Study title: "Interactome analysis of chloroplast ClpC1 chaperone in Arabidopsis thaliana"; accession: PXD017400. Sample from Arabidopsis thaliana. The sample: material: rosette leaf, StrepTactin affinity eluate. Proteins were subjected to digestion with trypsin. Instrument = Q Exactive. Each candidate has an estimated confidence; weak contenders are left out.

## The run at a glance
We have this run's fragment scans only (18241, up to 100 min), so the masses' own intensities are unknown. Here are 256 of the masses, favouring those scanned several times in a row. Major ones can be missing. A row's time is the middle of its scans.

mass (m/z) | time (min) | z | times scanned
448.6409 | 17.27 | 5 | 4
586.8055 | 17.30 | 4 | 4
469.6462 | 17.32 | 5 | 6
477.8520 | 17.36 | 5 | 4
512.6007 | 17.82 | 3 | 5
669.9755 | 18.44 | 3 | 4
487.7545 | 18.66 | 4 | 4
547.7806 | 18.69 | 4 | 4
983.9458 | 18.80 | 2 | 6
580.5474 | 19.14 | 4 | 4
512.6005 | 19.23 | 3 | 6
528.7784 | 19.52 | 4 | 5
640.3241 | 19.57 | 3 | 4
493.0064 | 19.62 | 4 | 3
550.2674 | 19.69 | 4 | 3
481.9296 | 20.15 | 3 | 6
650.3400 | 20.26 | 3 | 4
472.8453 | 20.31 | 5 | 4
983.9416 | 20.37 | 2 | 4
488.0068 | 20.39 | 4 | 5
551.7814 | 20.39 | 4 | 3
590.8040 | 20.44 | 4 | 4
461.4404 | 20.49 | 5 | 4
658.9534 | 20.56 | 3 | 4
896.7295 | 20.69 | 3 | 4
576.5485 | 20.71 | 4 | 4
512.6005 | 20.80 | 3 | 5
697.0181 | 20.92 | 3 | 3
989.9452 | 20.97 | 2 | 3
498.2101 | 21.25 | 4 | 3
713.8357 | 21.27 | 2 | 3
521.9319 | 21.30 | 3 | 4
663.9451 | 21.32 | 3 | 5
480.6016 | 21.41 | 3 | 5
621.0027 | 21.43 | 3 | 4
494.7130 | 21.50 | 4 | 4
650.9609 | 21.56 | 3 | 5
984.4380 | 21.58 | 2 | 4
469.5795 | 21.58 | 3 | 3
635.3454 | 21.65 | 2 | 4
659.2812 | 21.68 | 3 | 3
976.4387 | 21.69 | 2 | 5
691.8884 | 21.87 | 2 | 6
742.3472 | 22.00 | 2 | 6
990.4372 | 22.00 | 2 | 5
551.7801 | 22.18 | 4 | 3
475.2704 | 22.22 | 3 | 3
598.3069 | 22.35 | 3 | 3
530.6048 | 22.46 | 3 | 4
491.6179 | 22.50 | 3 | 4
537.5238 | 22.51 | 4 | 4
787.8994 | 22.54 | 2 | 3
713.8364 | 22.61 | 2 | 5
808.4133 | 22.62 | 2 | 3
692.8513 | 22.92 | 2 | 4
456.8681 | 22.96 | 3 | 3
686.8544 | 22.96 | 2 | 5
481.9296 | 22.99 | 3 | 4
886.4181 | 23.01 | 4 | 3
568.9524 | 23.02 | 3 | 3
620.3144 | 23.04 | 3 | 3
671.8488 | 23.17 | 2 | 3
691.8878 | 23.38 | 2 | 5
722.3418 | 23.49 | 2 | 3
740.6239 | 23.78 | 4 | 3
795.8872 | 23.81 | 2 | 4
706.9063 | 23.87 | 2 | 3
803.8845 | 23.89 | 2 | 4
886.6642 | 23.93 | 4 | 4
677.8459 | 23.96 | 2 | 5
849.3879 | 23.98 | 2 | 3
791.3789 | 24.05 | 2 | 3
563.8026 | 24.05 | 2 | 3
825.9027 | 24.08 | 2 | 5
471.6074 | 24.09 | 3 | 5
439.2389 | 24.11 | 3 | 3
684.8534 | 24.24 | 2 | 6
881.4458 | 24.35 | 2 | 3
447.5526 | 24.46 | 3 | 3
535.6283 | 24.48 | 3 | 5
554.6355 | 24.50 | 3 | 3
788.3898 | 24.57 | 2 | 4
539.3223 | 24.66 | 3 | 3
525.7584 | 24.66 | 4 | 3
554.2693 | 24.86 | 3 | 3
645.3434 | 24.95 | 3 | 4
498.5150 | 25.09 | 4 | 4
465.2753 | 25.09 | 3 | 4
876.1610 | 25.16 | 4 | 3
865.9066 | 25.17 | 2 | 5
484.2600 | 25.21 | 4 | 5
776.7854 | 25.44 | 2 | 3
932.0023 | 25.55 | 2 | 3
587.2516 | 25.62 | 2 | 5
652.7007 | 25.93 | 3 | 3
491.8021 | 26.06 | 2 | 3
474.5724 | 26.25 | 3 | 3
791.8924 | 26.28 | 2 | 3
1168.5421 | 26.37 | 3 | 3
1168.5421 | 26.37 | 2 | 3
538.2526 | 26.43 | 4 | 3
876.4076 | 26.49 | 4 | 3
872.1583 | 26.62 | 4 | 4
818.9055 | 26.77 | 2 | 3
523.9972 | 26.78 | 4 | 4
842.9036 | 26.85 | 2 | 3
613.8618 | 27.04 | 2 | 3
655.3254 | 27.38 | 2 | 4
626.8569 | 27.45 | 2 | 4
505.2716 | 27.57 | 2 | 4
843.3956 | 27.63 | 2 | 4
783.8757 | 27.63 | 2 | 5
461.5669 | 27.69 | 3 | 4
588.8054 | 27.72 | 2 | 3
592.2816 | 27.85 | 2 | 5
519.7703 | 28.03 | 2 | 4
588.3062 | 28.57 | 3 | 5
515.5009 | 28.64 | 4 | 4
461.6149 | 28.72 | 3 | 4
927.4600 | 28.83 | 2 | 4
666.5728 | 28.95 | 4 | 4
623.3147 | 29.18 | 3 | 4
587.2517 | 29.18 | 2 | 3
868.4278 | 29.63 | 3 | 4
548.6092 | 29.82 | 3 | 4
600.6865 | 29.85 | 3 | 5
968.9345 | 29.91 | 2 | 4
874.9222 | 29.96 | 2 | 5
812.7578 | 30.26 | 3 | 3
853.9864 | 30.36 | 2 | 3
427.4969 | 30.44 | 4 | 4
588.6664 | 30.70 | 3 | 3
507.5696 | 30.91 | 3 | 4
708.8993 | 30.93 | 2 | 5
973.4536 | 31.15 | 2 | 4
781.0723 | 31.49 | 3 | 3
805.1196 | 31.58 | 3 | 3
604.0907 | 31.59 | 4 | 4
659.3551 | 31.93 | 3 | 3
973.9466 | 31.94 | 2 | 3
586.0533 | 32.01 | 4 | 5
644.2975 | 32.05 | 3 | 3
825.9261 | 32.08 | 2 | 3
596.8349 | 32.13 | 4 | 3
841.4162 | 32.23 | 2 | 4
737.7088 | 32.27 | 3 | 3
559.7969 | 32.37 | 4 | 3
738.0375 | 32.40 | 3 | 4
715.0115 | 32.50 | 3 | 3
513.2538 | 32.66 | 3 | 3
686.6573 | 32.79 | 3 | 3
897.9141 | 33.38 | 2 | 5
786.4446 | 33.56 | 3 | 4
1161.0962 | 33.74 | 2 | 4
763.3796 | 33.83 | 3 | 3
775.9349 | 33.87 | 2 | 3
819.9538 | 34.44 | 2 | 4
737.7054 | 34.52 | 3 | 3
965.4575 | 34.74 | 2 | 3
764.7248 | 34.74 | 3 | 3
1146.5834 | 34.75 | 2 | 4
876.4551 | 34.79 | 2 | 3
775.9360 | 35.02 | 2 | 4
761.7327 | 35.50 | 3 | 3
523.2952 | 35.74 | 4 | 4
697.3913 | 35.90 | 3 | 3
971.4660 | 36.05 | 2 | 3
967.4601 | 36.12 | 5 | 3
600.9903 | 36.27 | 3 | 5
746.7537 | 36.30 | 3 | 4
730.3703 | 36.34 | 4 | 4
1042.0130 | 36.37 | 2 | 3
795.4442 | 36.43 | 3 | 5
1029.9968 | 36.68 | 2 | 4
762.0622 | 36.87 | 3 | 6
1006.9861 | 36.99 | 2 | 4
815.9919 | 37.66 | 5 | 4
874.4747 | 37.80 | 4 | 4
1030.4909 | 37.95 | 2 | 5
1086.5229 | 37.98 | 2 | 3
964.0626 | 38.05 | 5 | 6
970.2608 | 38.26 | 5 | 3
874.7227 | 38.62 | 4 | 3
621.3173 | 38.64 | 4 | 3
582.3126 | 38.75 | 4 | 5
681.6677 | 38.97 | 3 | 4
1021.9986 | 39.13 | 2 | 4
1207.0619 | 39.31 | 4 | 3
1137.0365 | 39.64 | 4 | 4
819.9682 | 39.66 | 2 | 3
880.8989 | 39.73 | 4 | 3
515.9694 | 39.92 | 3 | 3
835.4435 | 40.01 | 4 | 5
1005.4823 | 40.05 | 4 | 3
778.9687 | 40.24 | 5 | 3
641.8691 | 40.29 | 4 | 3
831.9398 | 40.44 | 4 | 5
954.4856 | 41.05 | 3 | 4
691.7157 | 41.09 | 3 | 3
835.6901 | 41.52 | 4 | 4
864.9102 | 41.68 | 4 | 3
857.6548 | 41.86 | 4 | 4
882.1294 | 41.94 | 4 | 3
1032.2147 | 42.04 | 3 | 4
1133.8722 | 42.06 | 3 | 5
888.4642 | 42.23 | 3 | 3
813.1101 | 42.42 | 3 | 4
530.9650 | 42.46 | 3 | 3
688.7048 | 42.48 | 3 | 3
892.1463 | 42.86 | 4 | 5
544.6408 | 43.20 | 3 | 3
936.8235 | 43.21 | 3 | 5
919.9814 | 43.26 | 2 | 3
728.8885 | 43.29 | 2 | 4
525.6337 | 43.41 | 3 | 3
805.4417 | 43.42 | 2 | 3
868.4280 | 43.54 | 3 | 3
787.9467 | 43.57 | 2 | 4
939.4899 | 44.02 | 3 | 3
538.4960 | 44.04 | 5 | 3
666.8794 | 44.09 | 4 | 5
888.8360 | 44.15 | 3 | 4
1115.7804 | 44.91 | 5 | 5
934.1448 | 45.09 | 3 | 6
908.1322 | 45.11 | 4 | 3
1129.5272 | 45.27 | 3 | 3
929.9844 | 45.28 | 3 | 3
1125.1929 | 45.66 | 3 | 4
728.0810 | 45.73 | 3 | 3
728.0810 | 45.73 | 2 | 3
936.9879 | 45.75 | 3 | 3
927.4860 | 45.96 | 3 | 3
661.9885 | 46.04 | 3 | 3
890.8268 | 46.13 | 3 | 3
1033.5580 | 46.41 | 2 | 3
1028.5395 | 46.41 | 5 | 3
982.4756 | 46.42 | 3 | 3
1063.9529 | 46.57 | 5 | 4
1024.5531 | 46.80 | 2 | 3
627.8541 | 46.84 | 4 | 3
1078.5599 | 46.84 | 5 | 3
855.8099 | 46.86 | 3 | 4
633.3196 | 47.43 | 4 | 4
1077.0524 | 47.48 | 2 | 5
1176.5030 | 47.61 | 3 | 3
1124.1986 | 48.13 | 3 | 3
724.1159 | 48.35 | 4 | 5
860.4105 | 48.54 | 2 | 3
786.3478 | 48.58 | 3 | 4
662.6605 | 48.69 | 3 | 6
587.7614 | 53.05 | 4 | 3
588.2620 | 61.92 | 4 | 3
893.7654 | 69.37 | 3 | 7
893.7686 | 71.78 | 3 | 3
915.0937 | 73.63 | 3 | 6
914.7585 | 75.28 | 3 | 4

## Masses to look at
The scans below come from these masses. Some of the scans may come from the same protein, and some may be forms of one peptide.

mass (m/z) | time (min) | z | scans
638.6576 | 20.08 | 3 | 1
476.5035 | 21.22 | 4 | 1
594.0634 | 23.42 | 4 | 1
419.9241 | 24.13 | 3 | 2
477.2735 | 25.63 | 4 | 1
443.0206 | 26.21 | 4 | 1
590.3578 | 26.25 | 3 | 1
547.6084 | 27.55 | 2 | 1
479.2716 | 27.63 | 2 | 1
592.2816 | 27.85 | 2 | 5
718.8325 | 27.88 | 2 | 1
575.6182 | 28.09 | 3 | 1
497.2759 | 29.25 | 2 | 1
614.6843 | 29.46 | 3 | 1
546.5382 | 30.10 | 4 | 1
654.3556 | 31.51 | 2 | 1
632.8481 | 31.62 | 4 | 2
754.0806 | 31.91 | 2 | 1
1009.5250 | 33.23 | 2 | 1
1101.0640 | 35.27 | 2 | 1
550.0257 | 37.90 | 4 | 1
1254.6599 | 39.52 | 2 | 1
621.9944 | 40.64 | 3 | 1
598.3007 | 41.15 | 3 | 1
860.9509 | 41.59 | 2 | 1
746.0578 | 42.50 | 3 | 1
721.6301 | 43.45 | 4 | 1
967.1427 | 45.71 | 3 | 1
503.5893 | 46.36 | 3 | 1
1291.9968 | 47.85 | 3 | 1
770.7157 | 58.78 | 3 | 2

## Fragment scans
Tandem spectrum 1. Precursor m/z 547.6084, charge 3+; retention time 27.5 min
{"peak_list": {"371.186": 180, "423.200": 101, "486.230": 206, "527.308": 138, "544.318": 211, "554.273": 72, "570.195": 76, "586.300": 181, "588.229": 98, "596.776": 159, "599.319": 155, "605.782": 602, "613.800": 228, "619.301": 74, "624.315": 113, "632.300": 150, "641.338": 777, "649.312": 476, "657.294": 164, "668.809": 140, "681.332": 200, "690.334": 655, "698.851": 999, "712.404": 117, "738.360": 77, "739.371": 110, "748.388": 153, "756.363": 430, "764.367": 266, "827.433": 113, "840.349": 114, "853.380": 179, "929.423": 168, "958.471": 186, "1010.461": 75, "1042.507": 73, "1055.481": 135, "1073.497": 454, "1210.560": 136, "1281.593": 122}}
Best candidate: LFVAHDMDLIDHSK (prob. 99%)
Source protein: Aspartate--tRNA ligase, chloroplastic/mitochondrial (At4g33760, F4JJT9)
Interpreted peaks:
- 486.23: y(4)
- 599.32: y(5)
- 712.40: y(6)
- 827.43: y(7)
- 958.47: y(8)
- 1073.50: y(9)
- 1210.56: y(10)
- 605.78: y(10)^2
- 1281.59: y(11)
- 764.37: y(13)^2
- 929.42: b(8)
- 1042.51: b(9)
- 1055.48: y(9)-H2O
- 596.78: y(10)-H2O^2
- 632.30: y(11)-H2O^2
- 423.20: internal-VAHD

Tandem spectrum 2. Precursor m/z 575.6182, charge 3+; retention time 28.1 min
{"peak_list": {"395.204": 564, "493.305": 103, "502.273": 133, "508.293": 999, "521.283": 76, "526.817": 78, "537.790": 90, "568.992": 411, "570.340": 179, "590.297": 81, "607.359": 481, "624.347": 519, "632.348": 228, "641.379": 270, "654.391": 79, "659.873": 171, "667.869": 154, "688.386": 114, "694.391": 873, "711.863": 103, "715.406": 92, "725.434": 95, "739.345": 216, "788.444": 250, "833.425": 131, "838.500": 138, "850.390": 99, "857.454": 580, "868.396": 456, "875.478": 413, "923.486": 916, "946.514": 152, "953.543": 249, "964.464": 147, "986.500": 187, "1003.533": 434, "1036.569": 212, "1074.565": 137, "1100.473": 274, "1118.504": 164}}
Best candidate: TKGYASMEYSVIGYR (prob. 90%)
Source protein: Translation factor GUF1 homolog, chloroplastic (At5g08650, Q9FNM5)
Interpreted peaks:
- 395.20: y(3)
- 508.29: y(4)
- 607.36: y(5)
- 694.39: y(6)
- 857.45: y(7)
- 986.50: y(8)
- 739.35: b(7)
- 868.40: b(8)
- 1118.50: b(10)
- 590.30: b(6)-H2O
- 850.39: b(8)-H2O
- 1100.47: b(10)-H2O

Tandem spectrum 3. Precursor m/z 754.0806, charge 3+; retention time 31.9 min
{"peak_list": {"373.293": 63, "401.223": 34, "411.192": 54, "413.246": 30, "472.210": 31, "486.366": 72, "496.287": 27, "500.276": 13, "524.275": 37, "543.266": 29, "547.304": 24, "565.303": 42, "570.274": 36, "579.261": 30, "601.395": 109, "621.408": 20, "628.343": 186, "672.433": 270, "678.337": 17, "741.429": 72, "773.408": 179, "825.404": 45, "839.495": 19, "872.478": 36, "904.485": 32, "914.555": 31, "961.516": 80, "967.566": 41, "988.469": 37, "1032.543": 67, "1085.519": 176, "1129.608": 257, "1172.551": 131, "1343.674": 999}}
Best candidate: LKVSPNSLQYPAGYLGAVPER isolated at M+1 (prob. 90%)
Source protein: Threonine dehydratase biosynthetic, chloroplastic (OMR1, Q9ZSS6)
Interpreted peaks:
- 500.28: y(4)
- 628.34: y(6)
- 741.43: y(7)
- 904.49: y(8)
- 961.52: y(9)
- 1032.54: y(10)
- 1129.61: y(11)
- 565.30: y(11)^2
- 839.50: b(8)
- 967.57: b(9)

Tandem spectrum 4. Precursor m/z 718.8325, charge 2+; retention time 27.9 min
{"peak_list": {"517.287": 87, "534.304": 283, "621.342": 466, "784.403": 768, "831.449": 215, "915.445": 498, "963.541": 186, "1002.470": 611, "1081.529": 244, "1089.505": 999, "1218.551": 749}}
Best candidate: FAESSMYSPVYR (prob. 99%)
Source protein: NADP-dependent malic enzyme 2 (NADP-ME2, Q9LYG3)
Interpreted peaks:
- 534.30: y(4)
- 621.34: y(5)
- 784.40: y(6)
- 915.45: y(7)
- 1002.47: y(8)
- 1089.51: y(9)
- 1218.55: y(10)
- 517.29: y(4)-NH3

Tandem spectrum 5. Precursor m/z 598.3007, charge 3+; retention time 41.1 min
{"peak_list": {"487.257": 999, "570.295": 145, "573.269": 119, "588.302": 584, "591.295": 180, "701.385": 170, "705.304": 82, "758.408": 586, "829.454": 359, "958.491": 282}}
Best candidate: SLFNEMLEAGLTPNEK (prob. 90%)
Source protein: Pentatricopeptide repeat-containing protein At5g46580, chloroplastic (At5g46580, Q9LS25)
Interpreted peaks:
- 487.26: y(4)
- 588.30: y(5)
- 701.39: y(6)
- 758.41: y(7)
- 829.45: y(8)
- 958.49: y(9)
- 570.30: y(5)-H2O
- 573.27: b(5)-H2O
- 705.30: b(6)-NH3

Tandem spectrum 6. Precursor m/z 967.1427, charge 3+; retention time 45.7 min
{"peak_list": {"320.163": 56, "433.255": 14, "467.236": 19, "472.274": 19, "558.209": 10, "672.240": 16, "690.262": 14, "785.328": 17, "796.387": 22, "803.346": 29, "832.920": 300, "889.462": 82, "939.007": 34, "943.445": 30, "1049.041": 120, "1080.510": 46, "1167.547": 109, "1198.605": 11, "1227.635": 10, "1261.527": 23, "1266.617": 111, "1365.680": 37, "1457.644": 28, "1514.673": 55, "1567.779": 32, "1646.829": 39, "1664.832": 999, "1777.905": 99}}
Best candidate: SEETENIGYVIPTTVVSHFLTDYER (prob. 99%)
Source protein: Protease Do-like 2, chloroplastic (DEGP2, O82261)
Interpreted peaks:
- 796.39: y(6)
- 943.45: y(7)
- 1080.51: y(8)
- 1167.55: y(9)
- 1266.62: y(10)
- 1365.68: y(11)
- 1567.78: y(13)
- 1664.83: y(14)
- 832.92: y(14)^2
- 1777.91: y(15)
- 889.46: y(15)^2
- 939.01: y(16)^2
- 1049.04: y(18)^2
- 690.26: b(6)
- 803.35: b(7)
- 1646.83: y(14)-H2O
- 558.21: b(5)-H2O
- 785.33: b(7)-H2O
- 320.16: internal-GYV

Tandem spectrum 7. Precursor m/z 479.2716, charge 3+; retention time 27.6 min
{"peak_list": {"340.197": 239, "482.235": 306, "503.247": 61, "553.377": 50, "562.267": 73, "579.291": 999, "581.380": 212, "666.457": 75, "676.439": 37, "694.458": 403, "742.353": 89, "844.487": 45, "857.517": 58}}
Best candidate: KIIPELYPYGSR (prob. 90%)
Source protein: Glucose-6-phosphate 1-dehydrogenase 1, chloroplastic (G6PD1, Q43727)
Interpreted peaks:
- 482.24: y(4)
- 579.29: y(5)
- 742.35: y(6)
- 694.46: b(6)
- 857.52: b(7)
- 562.27: y(5)-NH3
- 676.44: b(6)-H2O
- 666.46: a(6)

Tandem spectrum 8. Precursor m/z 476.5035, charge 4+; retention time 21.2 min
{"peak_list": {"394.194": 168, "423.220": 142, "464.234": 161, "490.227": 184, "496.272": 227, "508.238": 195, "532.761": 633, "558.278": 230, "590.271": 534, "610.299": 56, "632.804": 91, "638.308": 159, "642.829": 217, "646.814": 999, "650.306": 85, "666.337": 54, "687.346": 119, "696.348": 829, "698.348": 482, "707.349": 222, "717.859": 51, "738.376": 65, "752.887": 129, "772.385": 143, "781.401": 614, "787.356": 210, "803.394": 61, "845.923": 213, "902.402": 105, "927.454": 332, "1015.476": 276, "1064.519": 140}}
Best candidate: LVEGLVLDHGSRHPDMK (prob. 50%) or LVEGIVLDHGSRHPDMK (prob. 50%)
These differ only by I and L, which have the same mass.
Source protein: T-complex protein 1 subunit zeta 1 (CCT6A, Q9M888) (or a close relative)
Interpreted peaks (first sequence):
- 490.23: y(4)
- 927.45: y(8)
- 464.23: y(8)^2
- 1064.52: y(9)
- 532.76: y(9)^2
- 590.27: y(10)^2
- 646.81: y(11)^2
- 696.35: y(12)^2
- 752.89: y(13)^2
- 781.40: y(14)^2
- 845.92: y(15)^2
- 638.31: y(11)-NH3^2
- 687.35: y(12)-H2O^2
- 772.39: y(14)-H2O^2

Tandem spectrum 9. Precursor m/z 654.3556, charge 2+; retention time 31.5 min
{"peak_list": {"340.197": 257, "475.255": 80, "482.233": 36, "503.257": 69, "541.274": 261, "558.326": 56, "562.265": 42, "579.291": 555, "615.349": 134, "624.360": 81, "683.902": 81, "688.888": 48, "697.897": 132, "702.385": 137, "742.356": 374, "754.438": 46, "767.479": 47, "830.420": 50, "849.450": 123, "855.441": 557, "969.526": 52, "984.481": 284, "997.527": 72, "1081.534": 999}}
Against scan 7, this peptide measures about 128.10 Da lighter. Shared peaks include scan 7's y(4), y(5) and y(6).
Best candidate: IIPELYPYGSR (prob. 99%)
Source protein: Glucose-6-phosphate 1-dehydrogenase 1, chloroplastic (G6PD1, Q43727)
Interpreted peaks:
- 482.23: y(4)
- 579.29: y(5)
- 742.36: y(6)
- 855.44: y(7)
- 984.48: y(8)
- 1081.53: y(9)
- 541.27: y(9)^2
- 562.27: y(5)-NH3

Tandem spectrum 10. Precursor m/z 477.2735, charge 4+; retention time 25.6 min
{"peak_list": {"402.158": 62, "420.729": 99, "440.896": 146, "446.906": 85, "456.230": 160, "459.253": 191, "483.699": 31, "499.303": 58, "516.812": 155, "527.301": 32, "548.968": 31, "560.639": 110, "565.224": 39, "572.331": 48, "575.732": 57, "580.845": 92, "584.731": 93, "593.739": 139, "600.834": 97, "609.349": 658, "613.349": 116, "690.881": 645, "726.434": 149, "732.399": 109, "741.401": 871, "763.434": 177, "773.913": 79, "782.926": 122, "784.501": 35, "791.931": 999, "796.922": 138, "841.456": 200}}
Best candidate: ILPTTYGQLRPPLGSHR (prob. 99%)
Source protein: SIT4 phosphatase-associated family protein (At3g45190, F4J5I0)
Interpreted peaks:
- 456.23: y(4)
- 763.43: y(7)
- 516.81: y(9)^2
- 580.85: y(10)^2
- 609.35: y(11)^2
- 690.88: y(12)^2
- 741.40: y(13)^2
- 791.93: y(14)^2
- 560.64: y(15)^3
- 420.73: y(15)^4
- 572.33: b(10)^2
- 600.83: y(11)-NH3^2
- 732.40: y(13)-H2O^2
- 782.93: y(14)-H2O^2

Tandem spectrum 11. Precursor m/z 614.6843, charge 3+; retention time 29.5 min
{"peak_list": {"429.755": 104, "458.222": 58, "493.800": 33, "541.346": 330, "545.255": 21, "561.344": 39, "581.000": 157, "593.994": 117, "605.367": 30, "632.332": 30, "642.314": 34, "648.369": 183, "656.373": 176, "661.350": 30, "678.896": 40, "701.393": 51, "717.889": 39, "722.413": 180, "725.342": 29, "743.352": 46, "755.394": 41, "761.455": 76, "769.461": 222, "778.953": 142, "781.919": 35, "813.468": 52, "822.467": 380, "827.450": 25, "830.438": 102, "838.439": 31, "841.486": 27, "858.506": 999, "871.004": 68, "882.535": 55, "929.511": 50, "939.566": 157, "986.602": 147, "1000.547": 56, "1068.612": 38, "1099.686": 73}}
Best candidate: TPSLSEQLKPLSATTLR (prob. 99%)
Source protein: Pentatricopeptide repeat-containing protein At5g46580, chloroplastic (At5g46580, Q9LS25)
Interpreted peaks:
- 561.34: y(5)
- 648.37: y(6)
- 761.46: y(7)
- 858.51: y(8)
- 429.76: y(8)^2
- 986.60: y(9)
- 493.80: y(9)^2
- 1099.69: y(10)
- 678.90: y(12)^2
- 722.41: y(13)^2
- 778.95: y(14)^2
- 822.47: y(15)^2
- 871.00: y(16)^2
- 581.00: y(16)^3
- 743.35: b(7)
- 841.49: y(8)-NH3
- 541.35: y(10)-H2O^2
- 605.37: y(11)-H2O^2
- 813.47: y(15)-H2O^2
- 725.34: b(7)-H2O
- 838.44: b(8)-H2O
- 458.22: internal-LSEQ
- 642.31: internal-PSLSEQ

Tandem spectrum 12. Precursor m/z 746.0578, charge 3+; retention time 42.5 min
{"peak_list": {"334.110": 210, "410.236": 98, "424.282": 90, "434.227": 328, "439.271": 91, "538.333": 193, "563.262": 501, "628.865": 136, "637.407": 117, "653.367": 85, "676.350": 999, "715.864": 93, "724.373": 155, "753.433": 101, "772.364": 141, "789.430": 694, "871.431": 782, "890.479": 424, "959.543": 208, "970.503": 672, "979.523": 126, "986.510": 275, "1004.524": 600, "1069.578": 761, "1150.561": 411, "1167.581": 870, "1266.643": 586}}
Best candidate: SMDVKPNVVVYNTLLEAMGR (prob. 99%)
Source protein: Pentatricopeptide repeat-containing protein At5g46580, chloroplastic (At5g46580, Q9LS25)
Interpreted peaks:
- 563.26: y(5)
- 676.35: y(6)
- 789.43: y(7)
- 890.48: y(8)
- 1004.52: y(9)
- 1167.58: y(10)
- 1266.64: y(11)
- 334.11: b(3)
- 772.36: b(7)
- 871.43: b(8)
- 970.50: b(9)
- 1069.58: b(10)
- 724.37: b(13)^2
- 986.51: y(9)-H2O
- 1150.56: y(10)-NH3
- 715.86: b(13)-NH3^2

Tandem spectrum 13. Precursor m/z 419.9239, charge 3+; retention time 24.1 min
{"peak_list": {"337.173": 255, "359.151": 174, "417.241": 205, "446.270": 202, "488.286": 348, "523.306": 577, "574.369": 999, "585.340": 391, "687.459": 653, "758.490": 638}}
Best candidate: VIASEALSAIRK (prob. 90%)
Source protein: Translation factor GUF1 homolog, chloroplastic (At5g08650, Q9FNM5)
Interpreted peaks:
- 574.37: y(5)
- 687.46: y(6)
- 758.49: y(7)
- 523.31: y(10)^2

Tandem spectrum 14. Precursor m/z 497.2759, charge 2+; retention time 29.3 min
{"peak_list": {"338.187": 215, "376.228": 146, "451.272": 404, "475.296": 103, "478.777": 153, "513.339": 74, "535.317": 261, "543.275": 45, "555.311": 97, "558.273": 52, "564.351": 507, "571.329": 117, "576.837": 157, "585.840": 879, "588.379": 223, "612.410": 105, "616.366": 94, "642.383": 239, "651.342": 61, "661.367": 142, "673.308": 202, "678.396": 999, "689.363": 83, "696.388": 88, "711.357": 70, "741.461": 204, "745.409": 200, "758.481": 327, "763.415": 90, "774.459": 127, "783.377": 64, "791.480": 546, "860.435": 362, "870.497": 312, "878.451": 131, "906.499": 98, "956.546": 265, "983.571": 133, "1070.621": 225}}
Best candidate: SDLNLLYR (prob. 99%)
Source protein: Glucose-6-phosphate 1-dehydrogenase 1, chloroplastic (G6PD1, Q43727)
Interpreted peaks:
- 338.19: y(2)
- 451.27: y(3)
- 564.35: y(4)
- 678.40: y(5)
- 791.48: y(6)
- 906.50: y(7)
- 543.28: b(5)
- 661.37: y(5)-NH3
- 774.46: y(6)-NH3

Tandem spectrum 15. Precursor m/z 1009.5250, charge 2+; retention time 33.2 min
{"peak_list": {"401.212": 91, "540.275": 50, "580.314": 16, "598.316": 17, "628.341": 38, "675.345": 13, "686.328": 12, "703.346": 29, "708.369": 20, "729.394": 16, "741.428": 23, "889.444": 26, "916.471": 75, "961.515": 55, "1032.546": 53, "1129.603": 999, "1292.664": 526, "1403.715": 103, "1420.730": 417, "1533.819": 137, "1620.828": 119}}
Best candidate: VSPNSLQYPAGYLGAVPER (prob. 99%)
Source protein: Threonine dehydratase biosynthetic, chloroplastic (OMR1, Q9ZSS6)
Interpreted peaks:
- 401.21: y(3)
- 628.34: y(6)
- 741.43: y(7)
- 961.52: y(9)
- 1032.55: y(10)
- 1129.60: y(11)
- 1292.66: y(12)
- 1420.73: y(13)
- 1533.82: y(14)
- 1620.83: y(15)
- 916.47: y(17)^2
- 598.32: b(6)
- 889.44: b(8)
- 1403.72: y(13)-NH3
- 580.31: b(6)-H2O
- 708.37: b(7)-H2O
- 540.28: internal-PNSLQ
- 703.35: internal-PNSLQY

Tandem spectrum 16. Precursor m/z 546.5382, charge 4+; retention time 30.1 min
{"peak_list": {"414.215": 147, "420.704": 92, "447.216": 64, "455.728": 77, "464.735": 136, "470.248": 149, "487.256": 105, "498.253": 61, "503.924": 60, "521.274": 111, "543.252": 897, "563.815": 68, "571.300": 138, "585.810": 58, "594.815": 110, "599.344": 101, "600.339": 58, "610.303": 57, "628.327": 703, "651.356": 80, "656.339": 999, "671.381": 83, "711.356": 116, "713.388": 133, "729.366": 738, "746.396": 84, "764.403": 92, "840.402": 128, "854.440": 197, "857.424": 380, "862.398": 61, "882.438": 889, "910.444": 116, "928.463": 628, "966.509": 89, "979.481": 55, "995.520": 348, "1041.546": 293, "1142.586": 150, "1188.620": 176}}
Best candidate: RQEELPELFLAQTGTGTHR (prob. 99%)
Source protein: Pentatricopeptide repeat-containing protein At5g46580, chloroplastic (At5g46580, Q9LS25)
Interpreted peaks:
- 470.25: y(4)
- 571.30: y(5)
- 628.33: y(6)
- 729.37: y(7)
- 857.42: y(8)
- 928.46: y(9)
- 464.74: y(9)^2
- 1041.55: y(10)
- 521.27: y(10)^2
- 1188.62: y(11)
- 594.82: y(11)^2
- 651.36: y(12)^2
- 764.40: y(14)^2
- 414.22: b(3)
- 543.25: b(4)
- 656.34: b(5)
- 882.44: b(7)
- 995.52: b(8)
- 1142.59: b(9)
- 610.30: y(6)-H2O
- 711.36: y(7)-H2O
- 840.40: y(8)-NH3
- 420.70: y(8)-NH3^2
- 910.44: y(9)-H2O
- 455.73: y(9)-H2O^2
- 585.81: y(11)-H2O^2
- 854.44: a(7)
- 487.26: internal-PELF
- 600.34: internal-PELFL
- 671.38: internal-PELFLA

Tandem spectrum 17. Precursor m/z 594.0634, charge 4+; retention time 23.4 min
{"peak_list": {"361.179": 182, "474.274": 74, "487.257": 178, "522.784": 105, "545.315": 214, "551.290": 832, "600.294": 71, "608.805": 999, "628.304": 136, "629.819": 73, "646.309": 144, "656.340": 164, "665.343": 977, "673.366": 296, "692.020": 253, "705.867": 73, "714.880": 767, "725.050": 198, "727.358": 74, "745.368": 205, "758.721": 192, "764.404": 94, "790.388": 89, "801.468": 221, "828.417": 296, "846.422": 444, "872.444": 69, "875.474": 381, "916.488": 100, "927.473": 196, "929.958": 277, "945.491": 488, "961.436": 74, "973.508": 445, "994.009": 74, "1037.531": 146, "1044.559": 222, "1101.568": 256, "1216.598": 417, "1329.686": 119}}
Best candidate: VTVSKDDTVVLDGAGDKQAIGER (prob. 99%)
Source protein: Chaperonin CPN60-like 1, mitochondrial (At2g33210, Q8L7B5)
Interpreted peaks:
- 361.18: y(3)
- 474.27: y(4)
- 545.32: y(5)
- 673.37: y(6)
- 801.47: y(7)
- 916.49: y(8)
- 973.51: y(9)
- 487.26: y(9)^2
- 1101.57: y(11)
- 551.29: y(11)^2
- 1216.60: y(12)
- 608.81: y(12)^2
- 714.88: y(14)^2
- 764.40: y(15)^2
- 872.44: y(17)^2
- 929.96: y(18)^2
- 994.01: y(19)^2
- 1037.53: y(20)^2
- 692.02: y(20)^3
- 725.05: y(21)^3
- 758.72: y(22)^3
- 745.37: b(7)
- 846.42: b(8)
- 945.49: b(9)
- 1044.56: b(10)
- 522.78: b(10)^2
- 1329.69: b(13)
- 665.34: b(13)^2
- 656.34: y(6)-NH3
- 600.29: y(12)-NH3^2
- 705.87: y(14)-H2O^2
- 727.36: b(7)-H2O
- 828.42: b(8)-H2O
- 927.47: b(9)-H2O

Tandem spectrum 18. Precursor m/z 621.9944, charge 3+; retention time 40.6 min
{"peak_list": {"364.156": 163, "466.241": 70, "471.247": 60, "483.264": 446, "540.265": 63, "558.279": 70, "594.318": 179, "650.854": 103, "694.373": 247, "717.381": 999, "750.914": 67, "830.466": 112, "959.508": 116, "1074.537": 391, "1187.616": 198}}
Best candidate: SEFLSLLDEIPHPPNR (prob. 99%)
Source protein: Pentatricopeptide repeat-containing protein At5g46580, chloroplastic (At5g46580, Q9LS25)
Interpreted peaks:
- 483.26: y(4)
- 717.38: y(6)
- 830.47: y(7)
- 959.51: y(8)
- 1074.54: y(9)
- 1187.62: y(10)
- 594.32: y(10)^2
- 650.85: y(11)^2
- 694.37: y(12)^2
- 750.91: y(13)^2
- 466.24: y(4)-NH3
- 471.25: internal-LLDE

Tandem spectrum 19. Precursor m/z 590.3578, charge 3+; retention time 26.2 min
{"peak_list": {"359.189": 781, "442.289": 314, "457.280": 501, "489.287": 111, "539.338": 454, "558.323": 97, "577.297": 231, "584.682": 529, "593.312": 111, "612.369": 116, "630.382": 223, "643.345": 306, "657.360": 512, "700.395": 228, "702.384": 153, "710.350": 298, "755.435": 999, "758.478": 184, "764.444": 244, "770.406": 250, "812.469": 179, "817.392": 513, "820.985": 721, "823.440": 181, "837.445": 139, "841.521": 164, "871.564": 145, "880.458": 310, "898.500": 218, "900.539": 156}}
Best candidate: KLQGEVDKLKEQILK (prob. 99%)
Source protein: Acetyl-coenzyme A carboxylase carboxyl transferase subunit alpha, chloroplastic (CAC3, Q9LD43)
Interpreted peaks:
- 630.38: y(5)
- 758.48: y(6)
- 871.56: y(7)
- 764.44: y(13)^2
- 820.99: y(14)^2
- 770.41: b(7)
- 898.50: b(8)
- 755.44: b(13)^2
- 612.37: y(5)-H2O
- 812.47: y(14)-NH3^2
- 584.68: parent-NH3^3

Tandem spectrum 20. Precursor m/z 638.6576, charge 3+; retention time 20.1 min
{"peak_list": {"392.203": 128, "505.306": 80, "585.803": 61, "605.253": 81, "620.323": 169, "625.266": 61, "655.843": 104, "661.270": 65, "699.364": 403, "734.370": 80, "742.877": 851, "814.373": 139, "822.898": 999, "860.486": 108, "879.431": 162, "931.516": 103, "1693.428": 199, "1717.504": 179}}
Best candidate: GVIC[Carbamidomethyl]SSAGNHAQGVALSASK (prob. 90%)
Source protein: Threonine dehydratase biosynthetic, chloroplastic (OMR1, Q9ZSS6)
Interpreted peaks:
- 505.31: y(5)
- 860.49: y(9)
- 931.52: y(10)
- 620.32: y(13)^2
- 655.84: y(14)^2
- 699.36: y(15)^2
- 742.88: y(16)^2
- 822.90: y(17)^2
- 879.43: y(18)^2
- 734.37: y(16)-NH3^2
- 814.37: y(17)-NH3^2

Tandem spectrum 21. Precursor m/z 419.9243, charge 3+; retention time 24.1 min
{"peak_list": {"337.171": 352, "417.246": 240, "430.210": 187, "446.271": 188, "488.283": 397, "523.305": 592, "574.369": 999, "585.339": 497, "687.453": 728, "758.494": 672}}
Same precursor as scan 13 and at about the same time. Shared peaks include that scan's y(5), y(6), y(7) and y(10)^2.
Best candidate: VIASEALSAIRK (prob. 90%)
Source protein: Translation factor GUF1 homolog, chloroplastic (At5g08650, Q9FNM5)
Interpreted peaks:
- 574.37: y(5)
- 687.45: y(6)
- 758.49: y(7)
- 523.31: y(10)^2

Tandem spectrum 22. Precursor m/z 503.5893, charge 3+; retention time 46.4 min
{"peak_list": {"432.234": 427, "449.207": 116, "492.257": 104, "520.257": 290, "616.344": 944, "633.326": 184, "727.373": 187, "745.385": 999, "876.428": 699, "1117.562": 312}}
Best candidate: DYIGALMELAQER (prob. 90%)
Source protein: Translation factor GUF1 homolog, chloroplastic (At5g08650, Q9FNM5)
Interpreted peaks:
- 616.34: y(5)
- 745.39: y(6)
- 876.43: y(7)
- 1117.56: y(10)
- 449.21: b(4)
- 633.33: b(6)
- 727.37: y(6)-H2O

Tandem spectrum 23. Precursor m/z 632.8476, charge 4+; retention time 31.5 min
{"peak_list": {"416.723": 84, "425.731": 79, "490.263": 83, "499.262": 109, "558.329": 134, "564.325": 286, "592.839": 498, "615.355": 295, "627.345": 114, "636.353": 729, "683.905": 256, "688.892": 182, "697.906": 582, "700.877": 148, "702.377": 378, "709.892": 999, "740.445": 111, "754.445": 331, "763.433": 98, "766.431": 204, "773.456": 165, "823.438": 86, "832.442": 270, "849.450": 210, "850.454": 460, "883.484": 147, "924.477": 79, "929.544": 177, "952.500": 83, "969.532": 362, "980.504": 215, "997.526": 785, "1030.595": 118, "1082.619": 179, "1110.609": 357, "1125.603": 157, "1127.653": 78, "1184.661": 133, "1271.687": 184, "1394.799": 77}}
Best candidate: no peptide assigned

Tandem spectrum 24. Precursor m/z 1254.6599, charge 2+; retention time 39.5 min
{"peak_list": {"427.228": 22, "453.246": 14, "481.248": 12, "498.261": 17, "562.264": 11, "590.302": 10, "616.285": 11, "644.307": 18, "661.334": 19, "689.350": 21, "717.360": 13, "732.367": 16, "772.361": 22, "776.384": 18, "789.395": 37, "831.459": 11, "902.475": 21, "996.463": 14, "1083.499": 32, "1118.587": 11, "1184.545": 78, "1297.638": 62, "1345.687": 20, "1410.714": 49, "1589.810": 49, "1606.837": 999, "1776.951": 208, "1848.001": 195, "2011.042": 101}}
Best candidate: AAVNAAYAGIPVIITSGYSAENIDK (prob. 99%)
Source protein: Delta-1-pyrroline-5-carboxylate synthase A (P5CSA, P54887)
Interpreted peaks:
- 689.35: y(6)
- 776.38: y(7)
- 996.46: y(9)
- 1083.50: y(10)
- 1184.55: y(11)
- 1297.64: y(12)
- 1410.71: y(13)
- 1606.84: y(15)
- 1776.95: y(17)
- 1848.00: y(18)
- 2011.04: y(19)
- 427.23: b(5)
- 498.26: b(6)
- 661.33: b(7)
- 732.37: b(8)
- 789.40: b(9)
- 902.48: b(10)
- 1589.81: y(15)-NH3
- 481.25: b(6)-NH3
- 644.31: b(7)-NH3
- 772.36: b(9)-NH3

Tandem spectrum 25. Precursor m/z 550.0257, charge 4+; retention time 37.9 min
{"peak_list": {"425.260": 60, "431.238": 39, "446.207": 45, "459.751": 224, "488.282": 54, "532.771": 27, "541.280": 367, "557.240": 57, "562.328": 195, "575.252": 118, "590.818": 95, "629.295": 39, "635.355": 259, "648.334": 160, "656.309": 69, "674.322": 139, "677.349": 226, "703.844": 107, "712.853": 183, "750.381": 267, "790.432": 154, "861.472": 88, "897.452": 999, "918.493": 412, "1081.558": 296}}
Best candidate: AC[Propionamide]TVEVVEDVYGAIDHIHR (prob. 70%)
Source protein: Delta-1-pyrroline-5-carboxylate synthase A (P5CSA, P54887), if the peptide is right
Interpreted peaks:
- 425.26: y(3)
- 562.33: y(4)
- 677.35: y(5)
- 790.43: y(6)
- 861.47: y(7)
- 431.24: y(7)^2
- 918.49: y(8)
- 459.75: y(8)^2
- 1081.56: y(9)
- 541.28: y(9)^2
- 590.82: y(10)^2
- 648.33: y(11)^2
- 712.85: y(12)^2
- 446.21: b(4)
- 575.25: b(5)
- 674.32: b(6)
- 532.77: y(9)-NH3^2
- 703.84: y(12)-H2O^2
- 557.24: b(5)-H2O
- 656.31: b(6)-H2O

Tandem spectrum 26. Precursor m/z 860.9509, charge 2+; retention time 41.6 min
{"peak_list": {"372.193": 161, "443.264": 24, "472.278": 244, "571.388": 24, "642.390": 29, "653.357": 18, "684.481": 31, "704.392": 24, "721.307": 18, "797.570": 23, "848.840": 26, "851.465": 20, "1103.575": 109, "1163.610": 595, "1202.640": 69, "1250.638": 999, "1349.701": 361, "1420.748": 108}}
Best candidate: SVNAVSPSQFWMVLR (prob. 90%)
Source protein: Ubiquitin carboxyl-terminal hydrolase 6 (UBP6, Q949Y0)
Interpreted peaks:
- 704.39: y(5)
- 851.47: y(6)
- 1163.61: y(9)
- 1250.64: y(10)
- 1349.70: y(11)
- 1420.75: y(12)
- 372.19: b(4)

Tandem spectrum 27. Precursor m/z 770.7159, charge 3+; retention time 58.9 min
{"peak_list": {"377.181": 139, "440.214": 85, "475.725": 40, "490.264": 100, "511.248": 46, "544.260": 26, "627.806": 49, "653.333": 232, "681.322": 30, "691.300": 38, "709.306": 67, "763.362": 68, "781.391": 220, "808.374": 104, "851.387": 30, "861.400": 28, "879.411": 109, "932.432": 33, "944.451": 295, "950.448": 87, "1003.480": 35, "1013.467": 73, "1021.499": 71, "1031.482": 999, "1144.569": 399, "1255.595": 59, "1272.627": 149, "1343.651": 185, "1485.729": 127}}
Best candidate: FHNTGPSSIPGAIVM[Oxidation]SIEDGHK (prob. 55%)
Source protein: Pullulanase 1, chloroplastic (AN1_LOCUS21242, A0A654FYB2), if the peptide is right
Interpreted peaks:
- 1031.48: y(9)
- 1144.57: y(10)
- 1272.63: y(12)
- 681.32: y(6)-NH3
- 1013.47: y(9)-H2O
- 1255.60: y(12)-NH3
- 627.81: y(12)-H2O^2
- 511.25: b(10)-NH3^2

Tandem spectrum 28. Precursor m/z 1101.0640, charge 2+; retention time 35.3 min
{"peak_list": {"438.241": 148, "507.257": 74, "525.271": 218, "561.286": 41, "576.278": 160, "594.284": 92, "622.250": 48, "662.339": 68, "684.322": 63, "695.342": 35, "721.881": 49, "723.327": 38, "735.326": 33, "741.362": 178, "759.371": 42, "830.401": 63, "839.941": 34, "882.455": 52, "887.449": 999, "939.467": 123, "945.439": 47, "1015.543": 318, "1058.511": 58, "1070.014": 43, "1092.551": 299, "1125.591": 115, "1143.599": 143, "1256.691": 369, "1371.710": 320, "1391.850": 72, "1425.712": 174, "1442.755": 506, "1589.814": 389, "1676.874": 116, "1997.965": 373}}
Best candidate: [Gln->pyro-Glu]-QLVNSSFADLQKPQTELDGK (prob. 99%)
Source protein: Delta-1-pyrroline-5-carboxylate synthase A (P5CSA, P54887)
Interpreted peaks:
- 561.29: y(5)
- 662.34: y(6)
- 887.45: y(8)
- 1015.54: y(9)
- 1143.60: y(10)
- 1256.69: y(11)
- 1371.71: y(12)
- 1442.76: y(13)
- 721.88: y(13)^2
- 1589.81: y(14)
- 1676.87: y(15)
- 882.46: y(16)^2
- 939.47: y(17)^2
- 438.24: b(4)
- 525.27: b(5)
- 759.37: b(7)
- 830.40: b(8)
- 945.44: b(9)
- 1058.51: b(10)
- 1997.97: b(18)
- 1125.59: y(10)-H2O
- 1425.71: y(13)-NH3
- 507.26: b(5)-H2O
- 594.28: b(6)-H2O
- 741.36: b(7)-H2O
- 1092.55: parent-NH3^2
- 684.32: internal-PQTELD

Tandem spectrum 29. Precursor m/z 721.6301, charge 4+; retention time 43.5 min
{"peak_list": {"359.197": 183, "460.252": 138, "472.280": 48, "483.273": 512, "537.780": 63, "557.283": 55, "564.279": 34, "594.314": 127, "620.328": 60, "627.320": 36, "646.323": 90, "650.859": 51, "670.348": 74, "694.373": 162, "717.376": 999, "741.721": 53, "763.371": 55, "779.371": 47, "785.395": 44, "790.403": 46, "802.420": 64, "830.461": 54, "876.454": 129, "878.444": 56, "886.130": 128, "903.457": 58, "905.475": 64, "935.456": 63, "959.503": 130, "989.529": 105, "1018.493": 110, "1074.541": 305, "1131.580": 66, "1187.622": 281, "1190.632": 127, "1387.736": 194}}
Against scan 18, this peptide measures about 1019.53 Da heavier. Shared peaks include scan 18's y(6), y(7), y(8), y(9), y(10), y(10)^2, y(11)^2 and y(12)^2.
Best candidate: LNSSIFTEKSEFLSLLDEIPHPPNR (prob. 90%)
Source protein: Pentatricopeptide repeat-containing protein At5g46580, chloroplastic (At5g46580, Q9LS25)
Interpreted peaks:
- 483.27: y(4)
- 620.33: y(5)
- 717.38: y(6)
- 359.20: y(6)^2
- 830.46: y(7)
- 959.50: y(8)
- 1074.54: y(9)
- 537.78: y(9)^2
- 1187.62: y(10)
- 594.31: y(10)^2
- 650.86: y(11)^2
- 1387.74: y(12)
- 694.37: y(12)^2
- 790.40: y(20)^3
- 886.13: y(23)^3
- 905.48: b(16)^2

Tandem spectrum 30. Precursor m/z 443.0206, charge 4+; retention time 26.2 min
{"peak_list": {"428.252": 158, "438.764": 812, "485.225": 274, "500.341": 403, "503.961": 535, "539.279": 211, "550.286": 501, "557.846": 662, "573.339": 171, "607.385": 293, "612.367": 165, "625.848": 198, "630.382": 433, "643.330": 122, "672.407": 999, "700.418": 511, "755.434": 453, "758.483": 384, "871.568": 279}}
The same neutral mass as scan 19, in a different charge state and at about the same time. The peaks in common include scan 19's b(13)^2, y(5), y(6) and y(7).
Best candidate: KLQGEVDKLKEQILK (prob. 99%)
Source protein: Acetyl-coenzyme A carboxylase carboxyl transferase subunit alpha, chloroplastic (CAC3, Q9LD43)
Interpreted peaks:
- 630.38: y(5)
- 758.48: y(6)
- 871.57: y(7)
- 500.34: y(8)^2
- 557.85: y(9)^2
- 607.39: y(10)^2
- 700.42: y(12)^2
- 755.43: b(13)^2
- 503.96: b(13)^3
- 612.37: y(5)-H2O
- 539.28: b(5)-NH3
- 625.85: b(11)-H2O^2
- 438.76: parent-NH3^4

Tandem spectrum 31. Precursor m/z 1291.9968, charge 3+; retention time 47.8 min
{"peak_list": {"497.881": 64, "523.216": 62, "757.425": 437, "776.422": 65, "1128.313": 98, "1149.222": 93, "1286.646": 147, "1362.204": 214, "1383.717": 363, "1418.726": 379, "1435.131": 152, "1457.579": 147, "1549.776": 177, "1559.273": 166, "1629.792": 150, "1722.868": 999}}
Best candidate: [Gln->pyro-Glu]-QFGIPHLFDLPIRPTLSASGDSGTPEVVSDPLSDVAR (prob. 60%)
Source protein: Fe-S cluster assembly factor HCF101, chloroplastic (HCF101, Q6STH5), if the peptide is right
Interpreted peaks:
- 757.43: y(7)
- 1286.65: y(12)
- 1383.72: y(13)
- 1362.20: y(27)^2
- 1418.73: y(28)^2
- 1549.78: y(30)^2
- 776.42: b(7)
- 1559.27: b(30)^2

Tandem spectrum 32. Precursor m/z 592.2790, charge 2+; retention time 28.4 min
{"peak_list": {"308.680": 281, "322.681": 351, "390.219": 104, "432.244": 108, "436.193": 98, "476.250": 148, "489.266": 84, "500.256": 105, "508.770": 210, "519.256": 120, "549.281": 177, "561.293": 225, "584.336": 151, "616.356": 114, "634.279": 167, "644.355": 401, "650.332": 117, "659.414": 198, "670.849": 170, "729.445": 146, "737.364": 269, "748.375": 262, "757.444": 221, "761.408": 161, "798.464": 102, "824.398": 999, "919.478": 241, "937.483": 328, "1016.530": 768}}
Best candidate: DMISSTLTC[Carbamidomethyl]R (prob. 99%)
Source protein: Glucose-6-phosphate 1-dehydrogenase 1, chloroplastic (G6PD1, Q43727)
Interpreted peaks:
- 549.28: y(4)
- 650.33: y(5)
- 737.36: y(6)
- 824.40: y(7)
- 937.48: y(8)
- 919.48: y(8)-H2O

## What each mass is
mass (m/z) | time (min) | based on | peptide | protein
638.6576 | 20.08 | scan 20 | GVIC[Carbamidomethyl]SSAGNHAQGVALSASK | OMR1
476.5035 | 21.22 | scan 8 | LVEGLVLDHGSRHPDMK (I or L uncertain) | CCT6A (or a close relative)
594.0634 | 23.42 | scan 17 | VTVSKDDTVVLDGAGDKQAIGER | At2g33210
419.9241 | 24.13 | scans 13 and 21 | VIASEALSAIRK | At5g08650
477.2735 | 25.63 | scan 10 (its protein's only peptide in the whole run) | ILPTTYGQLRPPLGSHR | SIT4 phosphatase-associated family protein (F4J5I0) (rests on one peptide)
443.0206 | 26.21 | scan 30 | KLQGEVDKLKEQILK | CAC3
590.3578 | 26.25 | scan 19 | KLQGEVDKLKEQILK | CAC3
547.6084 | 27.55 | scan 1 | LFVAHDMDLIDHSK | At4g33760
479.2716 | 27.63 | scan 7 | KIIPELYPYGSR | G6PD1
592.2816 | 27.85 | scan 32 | DMISSTLTC[Carbamidomethyl]R | G6PD1
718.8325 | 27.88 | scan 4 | FAESSMYSPVYR | NADP-ME2
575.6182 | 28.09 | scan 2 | TKGYASMEYSVIGYR | At5g08650
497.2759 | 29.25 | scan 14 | SDLNLLYR | G6PD1
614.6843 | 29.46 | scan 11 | TPSLSEQLKPLSATTLR | At5g46580
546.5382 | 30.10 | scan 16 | RQEELPELFLAQTGTGTHR | At5g46580
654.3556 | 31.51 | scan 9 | IIPELYPYGSR | G6PD1
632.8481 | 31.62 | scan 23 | unknown | -
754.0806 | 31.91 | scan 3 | LKVSPNSLQYPAGYLGAVPER isolated at M+1 | OMR1
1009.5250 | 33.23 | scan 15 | VSPNSLQYPAGYLGAVPER | OMR1
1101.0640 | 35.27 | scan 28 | [Gln->pyro-Glu]-QLVNSSFADLQKPQTELDGK | P5CSA
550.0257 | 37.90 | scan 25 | AC[Propionamide]TVEVVEDVYGAIDHIHR (uncertain) | P5CSA, if the peptide is right
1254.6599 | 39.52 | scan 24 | AAVNAAYAGIPVIITSGYSAENIDK | P5CSA
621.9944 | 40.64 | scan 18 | SEFLSLLDEIPHPPNR | At5g46580
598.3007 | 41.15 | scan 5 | SLFNEMLEAGLTPNEK | At5g46580
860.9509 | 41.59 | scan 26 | SVNAVSPSQFWMVLR | UBP6
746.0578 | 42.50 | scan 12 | SMDVKPNVVVYNTLLEAMGR | At5g46580
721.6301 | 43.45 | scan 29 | LNSSIFTEKSEFLSLLDEIPHPPNR | At5g46580
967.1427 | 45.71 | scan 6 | SEETENIGYVIPTTVVSHFLTDYER | DEGP2
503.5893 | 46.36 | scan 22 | DYIGALMELAQER | At5g08650
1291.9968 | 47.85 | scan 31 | [Gln->pyro-Glu]-QFGIPHLFDLPIRPTLSASGDSGTPEVVSDPLSDVAR (uncertain) | HCF101, if the peptide is right
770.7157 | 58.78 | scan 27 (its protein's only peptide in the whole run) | FHNTGPSSIPGAIVM[Oxidation]SIEDGHK (uncertain) | Pullulanase 1, chloroplastic (A0A654FYB2), if the peptide is right (rests on one peptide)

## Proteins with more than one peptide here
- Scans 2, 13, 21 and 22: 3 peptides of Translation factor GUF1 homolog, chloroplastic (At5g08650, Q9FNM5). These scans cover residues 494-506, 544-558 and 618-629 of its 681 residues.
- Scans 3, 15 and 20: 3 peptides of Threonine dehydratase biosynthetic, chloroplastic (OMR1, Q9ZSS6). These scans cover residues 60-80 and 160-179 of its 592 residues.
- Scans 5, 11, 12, 16, 18 and 29: 6 peptides of Pentatricopeptide repeat-containing protein At5g46580, chloroplastic (At5g46580, Q9LS25). These scans cover residues 62-78, 129-153, 319-338, 347-362 and 641-659 of its 711 residues.
- Scans 7, 9, 14 and 32: 4 peptides of Glucose-6-phosphate 1-dehydrogenase 1, chloroplastic (G6PD1, Q43727). These scans cover residues 141-150, 486-493 and 543-554 of its 576 residues.
- Scans 24 and 28: 2 peptides of Delta-1-pyrroline-5-carboxylate synthase A (P5CSA, P54887). These scans cover residues 74-93 and 245-269 of its 717 residues. Scan 25 may belong here too.